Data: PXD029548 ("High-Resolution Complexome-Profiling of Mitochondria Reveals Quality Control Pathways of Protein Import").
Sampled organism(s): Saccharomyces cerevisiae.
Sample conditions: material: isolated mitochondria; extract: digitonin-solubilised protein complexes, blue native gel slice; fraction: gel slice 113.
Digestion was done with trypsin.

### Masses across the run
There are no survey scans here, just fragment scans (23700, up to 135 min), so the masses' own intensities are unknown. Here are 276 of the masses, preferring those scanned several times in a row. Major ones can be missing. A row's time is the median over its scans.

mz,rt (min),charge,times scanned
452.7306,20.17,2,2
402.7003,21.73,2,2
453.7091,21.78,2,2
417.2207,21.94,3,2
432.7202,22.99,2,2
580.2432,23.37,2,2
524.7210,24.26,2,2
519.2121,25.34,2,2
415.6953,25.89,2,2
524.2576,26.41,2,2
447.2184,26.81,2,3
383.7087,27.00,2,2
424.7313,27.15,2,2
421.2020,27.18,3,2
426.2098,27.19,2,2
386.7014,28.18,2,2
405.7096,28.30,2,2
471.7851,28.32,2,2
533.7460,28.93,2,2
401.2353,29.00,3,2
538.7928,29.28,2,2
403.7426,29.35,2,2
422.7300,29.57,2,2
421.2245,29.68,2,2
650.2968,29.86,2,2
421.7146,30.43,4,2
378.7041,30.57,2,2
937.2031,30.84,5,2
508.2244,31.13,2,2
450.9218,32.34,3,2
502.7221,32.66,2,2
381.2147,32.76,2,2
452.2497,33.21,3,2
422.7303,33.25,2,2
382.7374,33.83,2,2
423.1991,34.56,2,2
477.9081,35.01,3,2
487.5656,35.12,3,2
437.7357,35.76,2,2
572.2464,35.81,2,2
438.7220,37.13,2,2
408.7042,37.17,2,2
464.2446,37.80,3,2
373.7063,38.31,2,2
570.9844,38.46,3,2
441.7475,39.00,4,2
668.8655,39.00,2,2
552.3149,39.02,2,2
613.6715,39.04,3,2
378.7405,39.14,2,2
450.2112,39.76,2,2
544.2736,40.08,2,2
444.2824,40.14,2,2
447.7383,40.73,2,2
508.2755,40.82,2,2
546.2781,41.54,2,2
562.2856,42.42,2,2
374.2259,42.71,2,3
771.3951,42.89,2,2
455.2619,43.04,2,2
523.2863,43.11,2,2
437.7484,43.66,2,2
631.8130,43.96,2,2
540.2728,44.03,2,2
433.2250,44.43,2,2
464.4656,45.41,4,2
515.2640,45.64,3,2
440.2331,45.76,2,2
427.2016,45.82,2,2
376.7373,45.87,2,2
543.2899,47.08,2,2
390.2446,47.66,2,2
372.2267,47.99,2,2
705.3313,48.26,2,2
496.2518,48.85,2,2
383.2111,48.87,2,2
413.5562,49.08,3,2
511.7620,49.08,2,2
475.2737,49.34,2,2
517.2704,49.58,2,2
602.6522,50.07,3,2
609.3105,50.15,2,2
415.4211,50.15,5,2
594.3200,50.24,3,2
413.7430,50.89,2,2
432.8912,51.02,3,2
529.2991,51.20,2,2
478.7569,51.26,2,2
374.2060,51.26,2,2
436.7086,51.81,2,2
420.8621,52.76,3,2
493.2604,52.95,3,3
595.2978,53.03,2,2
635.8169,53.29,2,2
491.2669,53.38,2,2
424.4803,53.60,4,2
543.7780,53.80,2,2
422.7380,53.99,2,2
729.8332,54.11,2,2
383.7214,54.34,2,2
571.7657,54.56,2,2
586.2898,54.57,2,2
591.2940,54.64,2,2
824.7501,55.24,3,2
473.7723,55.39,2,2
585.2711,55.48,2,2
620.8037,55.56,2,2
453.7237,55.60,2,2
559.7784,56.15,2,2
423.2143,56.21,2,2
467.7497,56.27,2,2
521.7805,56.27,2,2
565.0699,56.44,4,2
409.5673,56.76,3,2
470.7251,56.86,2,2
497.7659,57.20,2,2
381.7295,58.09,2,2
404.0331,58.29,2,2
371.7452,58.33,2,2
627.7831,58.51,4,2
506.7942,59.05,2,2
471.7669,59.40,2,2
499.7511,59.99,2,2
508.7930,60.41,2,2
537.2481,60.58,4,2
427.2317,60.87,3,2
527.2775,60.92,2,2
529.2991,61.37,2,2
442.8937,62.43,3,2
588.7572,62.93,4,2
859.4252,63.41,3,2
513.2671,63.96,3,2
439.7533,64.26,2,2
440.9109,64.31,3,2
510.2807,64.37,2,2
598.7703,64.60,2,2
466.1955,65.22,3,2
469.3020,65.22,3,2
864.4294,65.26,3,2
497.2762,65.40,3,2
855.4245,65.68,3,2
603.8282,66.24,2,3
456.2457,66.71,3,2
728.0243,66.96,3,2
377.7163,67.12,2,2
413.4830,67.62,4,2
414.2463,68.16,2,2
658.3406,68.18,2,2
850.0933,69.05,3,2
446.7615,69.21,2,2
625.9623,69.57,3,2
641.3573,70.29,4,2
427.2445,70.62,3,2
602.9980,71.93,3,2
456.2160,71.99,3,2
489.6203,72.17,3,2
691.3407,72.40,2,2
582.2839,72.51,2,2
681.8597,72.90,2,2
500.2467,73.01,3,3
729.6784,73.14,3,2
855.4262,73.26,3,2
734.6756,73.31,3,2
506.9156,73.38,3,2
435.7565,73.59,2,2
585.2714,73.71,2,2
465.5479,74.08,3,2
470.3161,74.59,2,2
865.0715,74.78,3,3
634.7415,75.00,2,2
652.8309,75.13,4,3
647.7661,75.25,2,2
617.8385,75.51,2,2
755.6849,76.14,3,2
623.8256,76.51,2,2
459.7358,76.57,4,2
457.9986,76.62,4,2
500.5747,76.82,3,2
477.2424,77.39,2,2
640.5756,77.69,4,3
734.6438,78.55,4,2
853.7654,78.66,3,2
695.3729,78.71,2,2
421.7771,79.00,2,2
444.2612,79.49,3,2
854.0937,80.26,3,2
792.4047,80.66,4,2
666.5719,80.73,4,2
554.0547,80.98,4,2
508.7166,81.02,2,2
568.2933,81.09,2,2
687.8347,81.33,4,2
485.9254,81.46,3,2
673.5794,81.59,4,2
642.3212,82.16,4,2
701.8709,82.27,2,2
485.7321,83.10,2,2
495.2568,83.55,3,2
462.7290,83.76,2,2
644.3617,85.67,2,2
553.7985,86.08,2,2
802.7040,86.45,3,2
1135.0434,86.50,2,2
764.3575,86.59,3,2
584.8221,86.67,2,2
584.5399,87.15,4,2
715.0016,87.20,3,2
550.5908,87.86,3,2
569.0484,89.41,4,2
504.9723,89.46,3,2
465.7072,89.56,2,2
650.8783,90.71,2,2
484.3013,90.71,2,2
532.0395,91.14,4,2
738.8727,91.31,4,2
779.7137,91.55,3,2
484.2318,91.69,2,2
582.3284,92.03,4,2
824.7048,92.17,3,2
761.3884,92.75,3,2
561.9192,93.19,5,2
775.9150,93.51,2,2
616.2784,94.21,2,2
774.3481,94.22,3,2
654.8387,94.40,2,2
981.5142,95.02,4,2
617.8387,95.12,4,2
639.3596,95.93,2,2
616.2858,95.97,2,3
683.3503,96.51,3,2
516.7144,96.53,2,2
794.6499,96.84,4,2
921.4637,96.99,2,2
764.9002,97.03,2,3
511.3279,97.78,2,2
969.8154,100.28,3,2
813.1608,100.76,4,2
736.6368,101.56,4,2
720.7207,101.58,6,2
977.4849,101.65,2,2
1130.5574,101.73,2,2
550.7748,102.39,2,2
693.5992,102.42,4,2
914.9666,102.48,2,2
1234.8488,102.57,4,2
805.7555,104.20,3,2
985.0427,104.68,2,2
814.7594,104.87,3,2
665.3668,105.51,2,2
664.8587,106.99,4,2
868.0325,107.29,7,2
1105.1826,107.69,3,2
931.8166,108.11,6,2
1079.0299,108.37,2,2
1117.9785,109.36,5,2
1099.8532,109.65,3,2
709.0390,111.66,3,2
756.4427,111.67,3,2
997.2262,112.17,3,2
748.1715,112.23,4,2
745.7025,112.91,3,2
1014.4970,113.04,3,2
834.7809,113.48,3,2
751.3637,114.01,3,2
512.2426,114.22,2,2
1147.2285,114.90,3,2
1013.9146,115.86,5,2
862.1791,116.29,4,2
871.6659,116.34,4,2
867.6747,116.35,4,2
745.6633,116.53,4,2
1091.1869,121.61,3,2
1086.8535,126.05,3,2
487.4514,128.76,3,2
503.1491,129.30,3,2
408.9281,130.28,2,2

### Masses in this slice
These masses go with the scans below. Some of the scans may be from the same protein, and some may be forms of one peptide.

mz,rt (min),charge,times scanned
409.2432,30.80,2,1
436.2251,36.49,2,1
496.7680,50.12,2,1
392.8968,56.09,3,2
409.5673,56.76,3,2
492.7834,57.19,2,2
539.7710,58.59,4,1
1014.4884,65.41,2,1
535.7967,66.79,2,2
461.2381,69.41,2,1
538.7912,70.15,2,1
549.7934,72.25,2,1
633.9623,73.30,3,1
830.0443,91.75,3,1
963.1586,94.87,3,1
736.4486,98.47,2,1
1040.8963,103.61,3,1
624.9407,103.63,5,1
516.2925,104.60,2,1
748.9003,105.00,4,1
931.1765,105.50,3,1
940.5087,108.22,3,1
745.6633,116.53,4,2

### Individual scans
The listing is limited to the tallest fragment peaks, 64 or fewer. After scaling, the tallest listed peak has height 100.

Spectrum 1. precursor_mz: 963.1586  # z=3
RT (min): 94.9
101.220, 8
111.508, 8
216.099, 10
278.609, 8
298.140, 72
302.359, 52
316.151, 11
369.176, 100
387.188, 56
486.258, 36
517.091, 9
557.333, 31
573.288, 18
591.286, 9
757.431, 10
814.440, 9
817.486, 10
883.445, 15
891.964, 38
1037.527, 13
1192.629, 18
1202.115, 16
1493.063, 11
Peak annotations: y5 (557.333), y11 (1192.629), y16 2+ (891.964), y18 2+ (1037.527), b3 (316.151), b4 (387.188), b5 (486.258), b6 (573.288), b8 (814.440), y16-NH3 2+ (883.445), b3-H2O (298.140), b4-H2O (369.176), internal SQ (216.099)
Possible identities:
1. [+27.9949]-SLSAVSQLYQPENHLGLHQAEPAEIK 0.40
From: Rotenone-insensitive NADH-ubiquinone oxidoreductase, mitochondrial (NDI1, P32340), if the peptide is right

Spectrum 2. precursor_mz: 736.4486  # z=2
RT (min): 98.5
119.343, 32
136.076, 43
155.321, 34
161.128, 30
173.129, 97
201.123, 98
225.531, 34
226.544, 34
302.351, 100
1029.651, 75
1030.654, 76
Peak annotations: y9 (1029.651), b2 (201.123), a2 (173.129), y9 iso1 (1030.654)
Possible identities:
1. SIIEPIVNFALKK 0.60
From: Rotenone-insensitive NADH-ubiquinone oxidoreductase, mitochondrial (NDI1, P32340), if the peptide is right

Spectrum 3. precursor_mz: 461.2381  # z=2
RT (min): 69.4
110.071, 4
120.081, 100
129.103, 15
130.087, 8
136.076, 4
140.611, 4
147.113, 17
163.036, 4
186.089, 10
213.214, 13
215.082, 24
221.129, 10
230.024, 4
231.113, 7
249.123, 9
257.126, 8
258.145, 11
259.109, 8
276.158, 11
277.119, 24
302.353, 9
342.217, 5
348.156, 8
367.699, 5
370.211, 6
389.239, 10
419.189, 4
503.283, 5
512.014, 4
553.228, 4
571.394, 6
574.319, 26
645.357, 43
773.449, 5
Peak annotations: y1 (147.113), y2 (276.158), y3 (389.239), y4 (503.283), y5 (574.319), y6 (645.357), b2 (277.119), b3 (348.156), b4 (419.189), y1-H2O (129.103), y1-NH3 (130.087), y2-H2O (258.145), b2-H2O (259.109), a2 (249.123), internal AN (186.089), internal AAN (257.126), internal AANL (370.211), F immonium (120.081)
Possible identities:
1. [+27.9949]-TFAANLEK 0.80
2. T[+27.9949]FAANLEK 0.05
From: Rotenone-insensitive NADH-ubiquinone oxidoreductase, mitochondrial (NDI1, P32340)

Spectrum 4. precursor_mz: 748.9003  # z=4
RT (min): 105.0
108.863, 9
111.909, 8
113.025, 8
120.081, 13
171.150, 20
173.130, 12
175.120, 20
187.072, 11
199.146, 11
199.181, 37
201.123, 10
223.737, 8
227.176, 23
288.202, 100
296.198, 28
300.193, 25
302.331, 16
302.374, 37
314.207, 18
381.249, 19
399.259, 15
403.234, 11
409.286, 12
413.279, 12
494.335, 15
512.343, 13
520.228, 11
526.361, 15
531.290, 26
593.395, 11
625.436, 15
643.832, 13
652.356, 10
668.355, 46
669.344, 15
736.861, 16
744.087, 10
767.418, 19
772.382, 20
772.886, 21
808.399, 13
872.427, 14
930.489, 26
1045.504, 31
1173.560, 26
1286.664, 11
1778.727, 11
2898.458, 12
Peak annotations: y1 (175.120), y2 (288.202), y3 (403.234), y4 (531.290), y5 (668.355), y6 (767.418), y7 (930.489), y8 (1045.504), y9 (1173.560), y10 (1286.664), y10 2+ (643.832), y12 2+ (736.861), y13 2+ (772.382), y15 2+ (872.427), b2 (227.176), b3 (314.207), b5 (526.361), b6 (625.436), b3-H2O (296.198), b4-H2O (409.286), a2 (199.181), internal VV-CO (171.150), internal LS-CO (173.130), internal GE (187.072), internal VV (199.146), internal LS (201.123), internal SIV (300.193), internal SIVV (399.259), internal LSIV (413.279), y13 2+ iso1 (772.886)
Possible identities:
1. LLSIVVVGGGPTGVEAAGELQDYVHQDLR 0.99
From: Rotenone-insensitive NADH-ubiquinone oxidoreductase, mitochondrial (NDI1, P32340)

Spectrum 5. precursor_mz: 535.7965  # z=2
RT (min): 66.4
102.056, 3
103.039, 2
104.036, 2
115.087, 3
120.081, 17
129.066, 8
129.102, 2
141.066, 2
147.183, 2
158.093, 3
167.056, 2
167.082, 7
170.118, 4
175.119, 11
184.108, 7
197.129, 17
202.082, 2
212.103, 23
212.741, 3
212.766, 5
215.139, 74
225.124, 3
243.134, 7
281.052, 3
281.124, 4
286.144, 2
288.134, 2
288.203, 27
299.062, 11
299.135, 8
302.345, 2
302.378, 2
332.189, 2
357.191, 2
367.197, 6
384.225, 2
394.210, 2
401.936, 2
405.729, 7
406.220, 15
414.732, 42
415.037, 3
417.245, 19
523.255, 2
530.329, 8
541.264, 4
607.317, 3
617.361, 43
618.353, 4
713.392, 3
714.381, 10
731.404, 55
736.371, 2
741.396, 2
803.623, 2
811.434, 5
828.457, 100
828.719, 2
Peak annotations: y1 (175.119), y2 (288.203), y3 (417.245), y4 (530.329), y5 (617.361), y6 (731.404), y7 (828.457), y7 2+ (414.732), b2 (243.134), b5 (541.264), y1-NH3 (158.093), y6-H2O (713.392), y6-NH3 (714.381), y7-NH3 (811.434), y7-H2O 2+ (405.729), y7-NH3 2+ (406.220), b2-H2O (225.124), b5-H2O (523.255), a1 (102.056), a2 (215.139), internal PN-CO (184.108), internal NS (202.082), internal PN (212.103), internal PNS-H2O (281.124), internal PNS (299.135)
Possible identities:
1. EIPNSLEIR 0.99
From: Rotenone-insensitive NADH-ubiquinone oxidoreductase, mitochondrial (NDI1, P32340)

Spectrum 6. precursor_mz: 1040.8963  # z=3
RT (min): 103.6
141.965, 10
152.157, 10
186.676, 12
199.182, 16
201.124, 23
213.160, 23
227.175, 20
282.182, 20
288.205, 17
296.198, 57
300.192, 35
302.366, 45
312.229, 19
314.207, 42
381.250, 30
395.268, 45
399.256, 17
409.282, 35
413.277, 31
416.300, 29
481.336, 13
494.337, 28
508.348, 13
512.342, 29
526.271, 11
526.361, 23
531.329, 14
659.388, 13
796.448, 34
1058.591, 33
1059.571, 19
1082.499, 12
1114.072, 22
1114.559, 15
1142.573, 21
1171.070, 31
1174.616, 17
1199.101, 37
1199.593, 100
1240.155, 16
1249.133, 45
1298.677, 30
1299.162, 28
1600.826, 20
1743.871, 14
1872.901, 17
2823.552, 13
Compared with scan 4, this peptide measures about 128.09 Da heavier. Recurring here: scan 4's b2, b3 and b5. Moved by the same mass: scan 4's y2 to 416.300 (y3 here), y3 to 531.329 (y4 here), y4 to 659.388 (y5 here), y5 to 796.448 (y6 here), y7 to 1058.591 (y8 here).
Peak annotations: y3 (416.300), y4 (531.329), y5 (659.388), y6 (796.448), y8 (1058.591), y13 (1600.826), y23 2+ (1199.101), b2 (227.175), b3 (314.207), b5 (526.361), b3-H2O (296.198), b4-H2O (409.282), b5-H2O (508.348), a2 (199.182), internal SIV-H2O (282.182), internal SIV (300.192), internal IVV (312.229), internal LSIV (413.277), y23 2+ iso1 (1199.593)
Possible identities:
1. LLSIVVVGGGPTGVEAAGELQDYVHQDLRK 0.90
From: Rotenone-insensitive NADH-ubiquinone oxidoreductase, mitochondrial (NDI1, P32340)

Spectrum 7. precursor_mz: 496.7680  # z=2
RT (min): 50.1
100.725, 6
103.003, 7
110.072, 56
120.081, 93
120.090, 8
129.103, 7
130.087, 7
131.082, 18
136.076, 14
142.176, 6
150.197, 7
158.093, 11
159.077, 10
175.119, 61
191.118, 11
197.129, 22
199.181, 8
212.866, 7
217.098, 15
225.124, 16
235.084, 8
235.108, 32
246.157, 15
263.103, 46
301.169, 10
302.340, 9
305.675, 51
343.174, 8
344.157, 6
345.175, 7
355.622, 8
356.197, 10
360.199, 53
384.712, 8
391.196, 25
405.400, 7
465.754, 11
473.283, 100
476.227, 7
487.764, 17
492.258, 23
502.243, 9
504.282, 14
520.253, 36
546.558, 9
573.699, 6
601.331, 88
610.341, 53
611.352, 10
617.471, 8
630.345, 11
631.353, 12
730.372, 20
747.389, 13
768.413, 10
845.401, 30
Peak annotations: y1 (175.119), y2 (246.157), y3 (360.199), y4 (473.283), y5 (610.341), y5 2+ (305.675), y6 2+ (356.197), y7 (768.413), y7 2+ (384.712), b2 (225.124), b5 (520.253), y1-NH3 (158.093), y3-NH3 (343.174), b5-H2O (502.243), a2 (197.129), a5 (492.258), precursor-H2O 2+ (487.764), internal GT-CO (131.082), internal GT (159.077), H immonium (110.072)
Possible identities:
1. [-17.0265]-QLGTHLNAR 0.99
From: Meiotic sister-chromatid recombination protein 6, mitochondrial (MSC6, Q08818)

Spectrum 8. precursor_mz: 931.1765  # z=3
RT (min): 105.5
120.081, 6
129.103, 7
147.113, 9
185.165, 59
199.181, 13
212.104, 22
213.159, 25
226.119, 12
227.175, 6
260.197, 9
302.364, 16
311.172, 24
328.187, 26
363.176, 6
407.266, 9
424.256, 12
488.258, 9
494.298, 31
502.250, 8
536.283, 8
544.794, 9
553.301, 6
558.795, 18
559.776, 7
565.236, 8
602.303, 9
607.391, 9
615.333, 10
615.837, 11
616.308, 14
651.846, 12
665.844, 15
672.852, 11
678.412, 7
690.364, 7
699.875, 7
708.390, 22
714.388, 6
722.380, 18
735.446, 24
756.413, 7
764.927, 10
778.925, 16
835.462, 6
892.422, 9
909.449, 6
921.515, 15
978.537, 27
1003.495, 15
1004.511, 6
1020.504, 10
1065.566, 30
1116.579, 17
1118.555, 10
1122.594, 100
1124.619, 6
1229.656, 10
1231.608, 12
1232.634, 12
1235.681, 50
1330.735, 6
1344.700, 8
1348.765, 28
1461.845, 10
Peak annotations: y1 (147.113), y2 (260.197), y3 (407.266), y4 (494.298), y5 (607.391), y6 (678.412), y7 (735.446), y8 (921.515), y9 (978.537), y10 (1065.566), y11 (1122.594), y12 (1235.681), y13 (1348.765), y14 (1461.845), b2 (213.159), b3 (328.187), b5 (553.301), b6 (690.364), b8 (892.422), b9 (1020.504), b11 (1231.608), b11 2+ (616.308), b12 2+ (665.844), b13 2+ (722.380), b14 2+ (778.925), b15 2+ (835.462), y1-H2O (129.103), y13-H2O (1330.735), b9-NH3 (1003.495), b9-NH3 2+ (502.250), a2 (185.165), internal LI-CO (199.181), internal PN (212.104), internal PQ (226.119), internal LI (227.175), internal PNV (311.172), internal PQH (363.176), internal PNVL (424.256), internal PQHSD (565.236), F immonium (120.081)
Possible identities:
1. VIDPQHSDKPNVLILGSGWGAISFLK 0.99
From: Rotenone-insensitive NADH-ubiquinone oxidoreductase, mitochondrial (NDI1, P32340)

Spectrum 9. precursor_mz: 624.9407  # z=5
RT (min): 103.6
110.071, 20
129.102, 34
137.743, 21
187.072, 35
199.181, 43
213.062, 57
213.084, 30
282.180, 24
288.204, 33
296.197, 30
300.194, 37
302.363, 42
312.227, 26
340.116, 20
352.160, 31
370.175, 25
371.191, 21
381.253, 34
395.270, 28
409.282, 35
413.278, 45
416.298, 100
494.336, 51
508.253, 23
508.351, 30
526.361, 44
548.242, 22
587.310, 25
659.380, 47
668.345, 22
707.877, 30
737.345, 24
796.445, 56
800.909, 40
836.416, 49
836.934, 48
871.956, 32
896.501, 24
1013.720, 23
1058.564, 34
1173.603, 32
Same neutral mass as scan 6, at another charge and at about the same time. Shared peaks include scan 6's b5, y3, y5 and y6.
Peak annotations: y3 (416.298), y5 (659.380), y6 (796.445), y8 (1058.564), y9 (1173.603), y9 2+ (587.310), y11 2+ (707.877), y13 2+ (800.909), y14 2+ (836.416), y15 2+ (871.956), b5 (526.361), y1-H2O (129.102), b3-H2O (296.197), b4-H2O (409.282), b5-H2O (508.351), a2 (199.181), internal GE (187.072), internal SIV-H2O (282.180), internal SIV (300.194), internal IVV (312.227), internal ELQ (371.191), internal LSIV (413.278), H immonium (110.071)
Possible identities:
1. LLSIVVVGGGPTGVEAAGELQDYVHQDLRK 0.90
From: Rotenone-insensitive NADH-ubiquinone oxidoreductase, mitochondrial (NDI1, P32340)

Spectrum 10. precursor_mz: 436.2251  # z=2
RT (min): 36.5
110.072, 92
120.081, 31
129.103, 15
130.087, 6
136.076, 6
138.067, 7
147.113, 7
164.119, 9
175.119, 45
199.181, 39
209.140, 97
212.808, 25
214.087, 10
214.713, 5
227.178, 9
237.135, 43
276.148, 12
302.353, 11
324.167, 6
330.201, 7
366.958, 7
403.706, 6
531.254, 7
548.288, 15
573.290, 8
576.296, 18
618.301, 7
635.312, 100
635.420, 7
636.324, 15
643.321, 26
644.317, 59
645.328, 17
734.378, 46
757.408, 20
Peak annotations: y1 (175.119), y4 (548.288), y5 (635.312), y6 (734.378), b2 (237.135), b3 (324.167), y4-NH3 (531.254), a2 (209.140), H immonium (110.072), F immonium (120.081)
Possible identities:
1. HVSPFER 0.95
From: Meiotic sister-chromatid recombination protein 6, mitochondrial (MSC6, Q08818)

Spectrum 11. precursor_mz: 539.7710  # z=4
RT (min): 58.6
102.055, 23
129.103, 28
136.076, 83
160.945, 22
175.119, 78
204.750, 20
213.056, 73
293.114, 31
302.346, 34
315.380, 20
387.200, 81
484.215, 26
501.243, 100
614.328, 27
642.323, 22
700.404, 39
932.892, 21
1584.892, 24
Peak annotations: y1 (175.119), y3 (387.200), y4 (501.243), y5 (614.328), b2 2+ (129.103), b11 2+ (642.323), y4-NH3 (484.215), internal YE (293.114), E immonium (102.055), Y immonium (136.076)
Possible identities:
1. KKGNVTYYEAEATSINPDR 0.90
From: Rotenone-insensitive NADH-ubiquinone oxidoreductase, mitochondrial (NDI1, P32340)

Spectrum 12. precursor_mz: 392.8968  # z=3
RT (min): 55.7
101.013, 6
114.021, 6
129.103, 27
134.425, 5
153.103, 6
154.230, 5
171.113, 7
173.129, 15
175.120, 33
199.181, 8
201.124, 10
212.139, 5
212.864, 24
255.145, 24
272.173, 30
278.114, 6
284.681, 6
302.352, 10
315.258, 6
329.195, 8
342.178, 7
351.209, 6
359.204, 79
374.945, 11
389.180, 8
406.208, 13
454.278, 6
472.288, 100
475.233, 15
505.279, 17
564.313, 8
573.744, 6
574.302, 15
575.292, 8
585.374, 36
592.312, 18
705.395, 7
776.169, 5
Peak annotations: y1 (175.120), y2 (272.173), y3 (359.204), y4 (472.288), y5 (585.374), b3 (406.208), b4 (505.279), b5 (592.312), b6 (705.395), y2-NH3 (255.145), y3-NH3 (342.178), y4-H2O (454.278), b3-NH3 (389.180), b5-H2O (574.302), a5 (564.313), internal SI-CO (173.129), internal SI (201.124), internal YN (278.114)
Possible identities:
1. KYNVSIISPR 0.99
From: Rotenone-insensitive NADH-ubiquinone oxidoreductase, mitochondrial (NDI1, P32340)

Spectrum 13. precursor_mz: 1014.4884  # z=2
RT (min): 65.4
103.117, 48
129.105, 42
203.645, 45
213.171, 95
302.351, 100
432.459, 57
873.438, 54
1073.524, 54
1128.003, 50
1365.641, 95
Peak annotations: y8 (873.438), y10 (1073.524), y12 (1365.641)
Possible identities:
1. KGNVTYYEAEATSINPDR 0.60
From: Rotenone-insensitive NADH-ubiquinone oxidoreductase, mitochondrial (NDI1, P32340), if the peptide is right

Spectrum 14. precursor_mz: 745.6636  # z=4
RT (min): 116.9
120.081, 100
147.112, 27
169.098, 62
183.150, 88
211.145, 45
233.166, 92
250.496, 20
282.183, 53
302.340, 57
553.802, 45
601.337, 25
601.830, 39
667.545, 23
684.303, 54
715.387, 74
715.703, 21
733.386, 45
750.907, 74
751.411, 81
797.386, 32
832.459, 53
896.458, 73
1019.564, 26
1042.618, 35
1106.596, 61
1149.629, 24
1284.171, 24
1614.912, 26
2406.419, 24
Peak annotations: y1 (147.112), y5 (684.303), y6 (797.386), y7 (896.458), y9 (1106.596), y9 2+ (553.802), y6-CH4SO (733.386), y7-CH4SO (832.459), y10-H2O 2+ (601.337), y10-NH3 2+ (601.830), y13-H2O 2+ (750.907), y13-NH3 2+ (751.411), a2 (233.166), internal PA (169.098), internal LP-CO (183.150), internal LP (211.145), internal LPA (282.183), F immonium (120.081)
Possible identities:
1. FLPALAEEVQIHLVEALPIVLNM[+15.9949]FEK 0.60
From: Rotenone-insensitive NADH-ubiquinone oxidoreductase, mitochondrial (NDI1, P32340), if the peptide is right

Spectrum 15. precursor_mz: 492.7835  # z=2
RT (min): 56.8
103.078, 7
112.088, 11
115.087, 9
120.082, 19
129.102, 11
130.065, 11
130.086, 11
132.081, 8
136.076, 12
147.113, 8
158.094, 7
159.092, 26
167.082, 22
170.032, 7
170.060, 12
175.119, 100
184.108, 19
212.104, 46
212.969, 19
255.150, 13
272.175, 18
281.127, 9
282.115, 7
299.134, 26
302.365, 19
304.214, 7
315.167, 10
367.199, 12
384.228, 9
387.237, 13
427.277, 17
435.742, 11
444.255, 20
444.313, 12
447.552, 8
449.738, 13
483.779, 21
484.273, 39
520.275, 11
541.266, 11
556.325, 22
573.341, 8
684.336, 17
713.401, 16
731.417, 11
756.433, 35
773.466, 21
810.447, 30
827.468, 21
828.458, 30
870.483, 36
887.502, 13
Peak annotations: y1 (175.119), y3 (444.313), y4 (573.341), y6 (773.466), y6 2+ (387.237), y7 (887.502), y7 2+ (444.255), b2 (212.104), b3 (299.134), b5 (541.266), b7 (810.447), y1-NH3 (158.094), y3-NH3 (427.277), y4-NH3 (556.325), y6-NH3 (756.433), y7-NH3 (870.483), y7-NH3 2+ (435.742), b3-H2O (281.127), a2 (184.108), precursor-H2O 2+ (483.779), precursor-NH3 2+ (484.273), internal NSL (315.167), R-NH3 immonium (112.088)
Possible identities:
1. PNSLEIRR 0.98
From: Rotenone-insensitive NADH-ubiquinone oxidoreductase, mitochondrial (NDI1, P32340)

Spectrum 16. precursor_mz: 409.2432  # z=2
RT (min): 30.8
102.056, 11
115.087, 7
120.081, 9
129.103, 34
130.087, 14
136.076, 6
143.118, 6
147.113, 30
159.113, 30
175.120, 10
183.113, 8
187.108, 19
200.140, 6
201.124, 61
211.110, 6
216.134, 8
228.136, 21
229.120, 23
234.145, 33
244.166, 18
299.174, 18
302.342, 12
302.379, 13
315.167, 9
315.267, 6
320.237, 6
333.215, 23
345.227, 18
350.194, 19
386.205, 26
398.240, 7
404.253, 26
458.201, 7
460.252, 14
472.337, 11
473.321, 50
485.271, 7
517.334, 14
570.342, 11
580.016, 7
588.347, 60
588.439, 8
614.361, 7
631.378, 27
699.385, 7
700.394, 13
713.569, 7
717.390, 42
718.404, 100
Peak annotations: y1 (147.113), y2 (234.145), y3 (333.215), y4 (404.253), y5 (517.334), y6 (631.378), y7 (718.404), b2 (187.108), b5 (485.271), y1-H2O (129.103), y1-NH3 (130.087), y2-H2O (216.134), y6-NH3 (614.361), y7-H2O (700.394), a2 (159.113), internal NLA (299.174), internal SNL (315.167), internal SNLA (386.205), internal NLAV (398.240)
Possible identities:
1. VSNLAVSK 0.99
From: Meiotic sister-chromatid recombination protein 6, mitochondrial (MSC6, Q08818)

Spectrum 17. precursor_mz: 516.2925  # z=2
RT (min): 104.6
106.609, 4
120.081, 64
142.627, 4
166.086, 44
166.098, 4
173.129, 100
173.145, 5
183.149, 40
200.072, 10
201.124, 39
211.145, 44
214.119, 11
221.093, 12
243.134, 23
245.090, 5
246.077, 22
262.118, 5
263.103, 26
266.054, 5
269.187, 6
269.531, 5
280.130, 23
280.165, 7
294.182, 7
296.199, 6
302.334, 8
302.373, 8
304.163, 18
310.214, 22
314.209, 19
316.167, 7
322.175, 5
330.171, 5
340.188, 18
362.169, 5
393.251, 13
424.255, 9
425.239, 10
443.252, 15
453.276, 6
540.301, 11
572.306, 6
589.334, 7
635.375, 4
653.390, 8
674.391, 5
Peak annotations: y1 (166.086), y2 (280.130), y5 (589.334), b2 (201.124), b3 (314.209), b4 (443.252), b5 (540.301), b6 (653.390), y2-H2O (262.118), y2-NH3 (263.103), y3-NH3 (362.169), y5-NH3 (572.306), b3-H2O (296.199), b4-H2O (425.239), b6-H2O (635.375), a2 (173.129), internal PI-CO (183.149), internal PI (211.145), internal VN (214.119), internal IE (243.134), internal PIV (310.214), internal IEP-H2O (322.175), internal IEP (340.188), internal PIVN (424.255), internal IIEP (453.276), F immonium (120.081)
Possible identities:
1. SIIEPIVNF 0.99
From: Rotenone-insensitive NADH-ubiquinone oxidoreductase, mitochondrial (NDI1, P32340)

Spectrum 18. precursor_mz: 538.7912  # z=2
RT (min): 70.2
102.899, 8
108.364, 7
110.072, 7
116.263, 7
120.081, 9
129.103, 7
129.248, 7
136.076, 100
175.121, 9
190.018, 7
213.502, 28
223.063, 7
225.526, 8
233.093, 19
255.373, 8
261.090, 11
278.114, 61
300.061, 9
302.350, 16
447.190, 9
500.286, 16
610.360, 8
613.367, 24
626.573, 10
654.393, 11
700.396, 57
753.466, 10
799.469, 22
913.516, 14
Peak annotations: y1 (175.121), y4 (500.286), y5 (613.367), y6 (700.396), y7 (799.469), y8 (913.516), b2 (278.114), b2-NH3 (261.090), b4-NH3 (447.190), Y immonium (136.076)
Possible identities:
1. YNVSIIS[+27.9949]PR 0.85
From: Rotenone-insensitive NADH-ubiquinone oxidoreductase, mitochondrial (NDI1, P32340)

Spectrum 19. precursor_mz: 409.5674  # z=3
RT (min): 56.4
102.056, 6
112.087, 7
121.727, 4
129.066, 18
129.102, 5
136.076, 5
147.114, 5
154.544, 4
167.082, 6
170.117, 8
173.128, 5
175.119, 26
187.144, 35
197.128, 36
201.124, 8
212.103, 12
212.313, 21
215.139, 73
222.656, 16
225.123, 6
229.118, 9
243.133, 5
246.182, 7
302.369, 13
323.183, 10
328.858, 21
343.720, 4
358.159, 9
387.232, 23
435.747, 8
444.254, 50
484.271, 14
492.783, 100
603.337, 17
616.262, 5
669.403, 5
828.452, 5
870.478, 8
Against scan 5, this peptide measures about 156.10 Da heavier. Recurring here: scan 5's b2 and y1. Moved by the same mass, divided by the ion's charge: that scan's y7 2+ to 492.783 (y8 2+ here).
Peak annotations: y1 (175.119), y3 2+ (222.656), y5 2+ (343.720), y6 2+ (387.232), y7 2+ (444.254), y8 2+ (492.783), y8 3+ (328.858), b2 (243.133), y5-NH3 (669.403), y7-NH3 (870.478), y7-NH3 2+ (435.747), y8-NH3 2+ (484.271), b2-H2O (225.123), a1 (102.056), a2 (215.139), internal SL-CO (173.128), internal SL (201.124), internal PN (212.103), R-NH3 immonium (112.087)
Possible identities:
1. EIPNSLEIRR 0.99
From: Rotenone-insensitive NADH-ubiquinone oxidoreductase, mitochondrial (NDI1, P32340)

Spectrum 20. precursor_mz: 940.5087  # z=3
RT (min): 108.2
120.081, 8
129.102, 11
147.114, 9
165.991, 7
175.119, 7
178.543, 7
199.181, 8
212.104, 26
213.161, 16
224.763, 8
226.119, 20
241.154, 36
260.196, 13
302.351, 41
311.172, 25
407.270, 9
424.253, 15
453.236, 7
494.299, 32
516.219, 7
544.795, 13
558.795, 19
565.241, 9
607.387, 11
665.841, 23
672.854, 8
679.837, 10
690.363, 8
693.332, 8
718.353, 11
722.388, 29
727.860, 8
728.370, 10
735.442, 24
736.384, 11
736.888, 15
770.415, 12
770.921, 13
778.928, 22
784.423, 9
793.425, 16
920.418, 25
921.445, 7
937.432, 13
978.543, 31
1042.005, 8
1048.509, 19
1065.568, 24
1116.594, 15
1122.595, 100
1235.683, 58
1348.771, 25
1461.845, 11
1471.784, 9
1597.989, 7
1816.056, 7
Peak annotations: nothing assigned
Possible identities: not identified

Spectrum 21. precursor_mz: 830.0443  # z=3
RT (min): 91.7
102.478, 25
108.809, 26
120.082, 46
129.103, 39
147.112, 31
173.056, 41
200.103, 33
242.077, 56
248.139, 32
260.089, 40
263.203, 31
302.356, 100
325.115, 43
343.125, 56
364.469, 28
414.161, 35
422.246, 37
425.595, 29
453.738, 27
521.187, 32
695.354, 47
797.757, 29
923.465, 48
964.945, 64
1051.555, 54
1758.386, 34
Peak annotations: y1 (147.112), y3 (422.246), y5 (695.354), y7 (923.465), y8 (1051.555), y15 2+ (964.945), b2 (173.056), b3 (260.089), y1-H2O (129.103), b3-H2O (242.077), b4-H2O (343.125), b5-H2O (414.161), internal AQ (200.103), internal FEED (521.187), F immonium (120.082)
Possible identities:
1. DGSTAQFEEDEEVKEVSWFQK 0.90
From: Endoplasmic reticulum membrane protein complex subunit 10 (EMC10, Q12025)

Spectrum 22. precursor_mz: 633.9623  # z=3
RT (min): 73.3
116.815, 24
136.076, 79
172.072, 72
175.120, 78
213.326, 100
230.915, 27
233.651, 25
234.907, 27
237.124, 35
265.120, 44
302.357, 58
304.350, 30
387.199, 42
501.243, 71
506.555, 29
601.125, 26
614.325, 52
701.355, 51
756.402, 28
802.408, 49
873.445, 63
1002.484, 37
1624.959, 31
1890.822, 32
Relative to scan 11, this peptide measures about 256.19 Da lighter. Recurring here: scan 11's y1, y3, y4 and y5.
Peak annotations: y1 (175.120), y3 (387.199), y4 (501.243), y5 (614.325), y6 (701.355), y7 (802.408), y8 (873.445), y9 (1002.484), b2 (172.072), internal TY-CO (237.124), internal TY (265.120), Y immonium (136.076)
Possible identities:
1. GNVTYYEAEATSINPDR 0.99
From: Rotenone-insensitive NADH-ubiquinone oxidoreductase, mitochondrial (NDI1, P32340)

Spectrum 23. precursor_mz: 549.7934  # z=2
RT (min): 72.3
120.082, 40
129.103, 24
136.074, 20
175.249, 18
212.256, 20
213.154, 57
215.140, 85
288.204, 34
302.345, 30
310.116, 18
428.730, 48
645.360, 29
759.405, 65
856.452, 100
Against scan 5, the neutral mass is about 27.99 Da heavier. Recurring here: scan 5's y2. Shifted by that mass, divided by the ion's charge: scan 5's y5 to 645.360, y6 to 759.405, y7 to 856.452, y7 2+ to 428.730.
Peak annotations: y2 (288.204), y5 (645.360), y6 (759.405), y7 (856.452), y7 2+ (428.730), a2 (215.140)
Possible identities:
1. EIPNS[+27.9949]LEIR 0.85
From: Rotenone-insensitive NADH-ubiquinone oxidoreductase, mitochondrial (NDI1, P32340)

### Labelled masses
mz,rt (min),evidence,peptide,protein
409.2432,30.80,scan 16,VSNLAVSK,MSC6
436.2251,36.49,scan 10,HVSPFER,MSC6
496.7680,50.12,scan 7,[-17.0265]-QLGTHLNAR,MSC6
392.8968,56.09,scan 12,KYNVSIISPR,NDI1
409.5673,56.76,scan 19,EIPNSLEIRR,NDI1
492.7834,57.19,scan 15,PNSLEIRR,NDI1
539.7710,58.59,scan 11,KKGNVTYYEAEATSINPDR,NDI1
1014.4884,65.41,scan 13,KGNVTYYEAEATSINPDR (uncertain),"NDI1, if the peptide is right"
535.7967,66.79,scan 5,EIPNSLEIR,NDI1
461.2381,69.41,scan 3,[+27.9949]-TFAANLEK (site uncertain),NDI1
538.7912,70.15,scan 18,YNVSIIS[+27.9949]PR,NDI1
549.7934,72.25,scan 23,EIPNS[+27.9949]LEIR,NDI1
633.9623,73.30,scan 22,GNVTYYEAEATSINPDR,NDI1
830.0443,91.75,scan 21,DGSTAQFEEDEEVKEVSWFQK,EMC10
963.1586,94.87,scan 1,[+27.9949]-SLSAVSQLYQPENHLGLHQAEPAEIK (only a guess),"NDI1, if the peptide is right"
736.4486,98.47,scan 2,SIIEPIVNFALKK (uncertain),"NDI1, if the peptide is right"
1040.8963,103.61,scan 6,LLSIVVVGGGPTGVEAAGELQDYVHQDLRK,NDI1
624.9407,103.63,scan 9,LLSIVVVGGGPTGVEAAGELQDYVHQDLRK,NDI1
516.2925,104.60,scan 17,SIIEPIVNF,NDI1
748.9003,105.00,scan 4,LLSIVVVGGGPTGVEAAGELQDYVHQDLR,NDI1
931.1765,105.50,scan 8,VIDPQHSDKPNVLILGSGWGAISFLK,NDI1
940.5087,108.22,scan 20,unknown,-
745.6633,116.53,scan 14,FLPALAEEVQIHLVEALPIVLNM[+15.9949]FEK (uncertain),"NDI1, if the peptide is right"

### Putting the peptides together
- Scans 3, 4, 5, 6, 8, 9, 11, 12, 15, 17, 18, 19, 22 and 23: 12 peptides of Rotenone-insensitive NADH-ubiquinone oxidoreductase, mitochondrial (NDI1, P32340). These scans cover residues 45-70, 76-85, 106-114, 118-136, 197-214 and 228-257 of its 513 residues. Scans 1, 2, 13 and 14 may belong here too.
- Scans 7, 10 and 16: 3 peptides of Meiotic sister-chromatid recombination protein 6, mitochondrial (MSC6, Q08818). These scans cover residues 50-56, 538-546 and 626-633 of its 692 residues.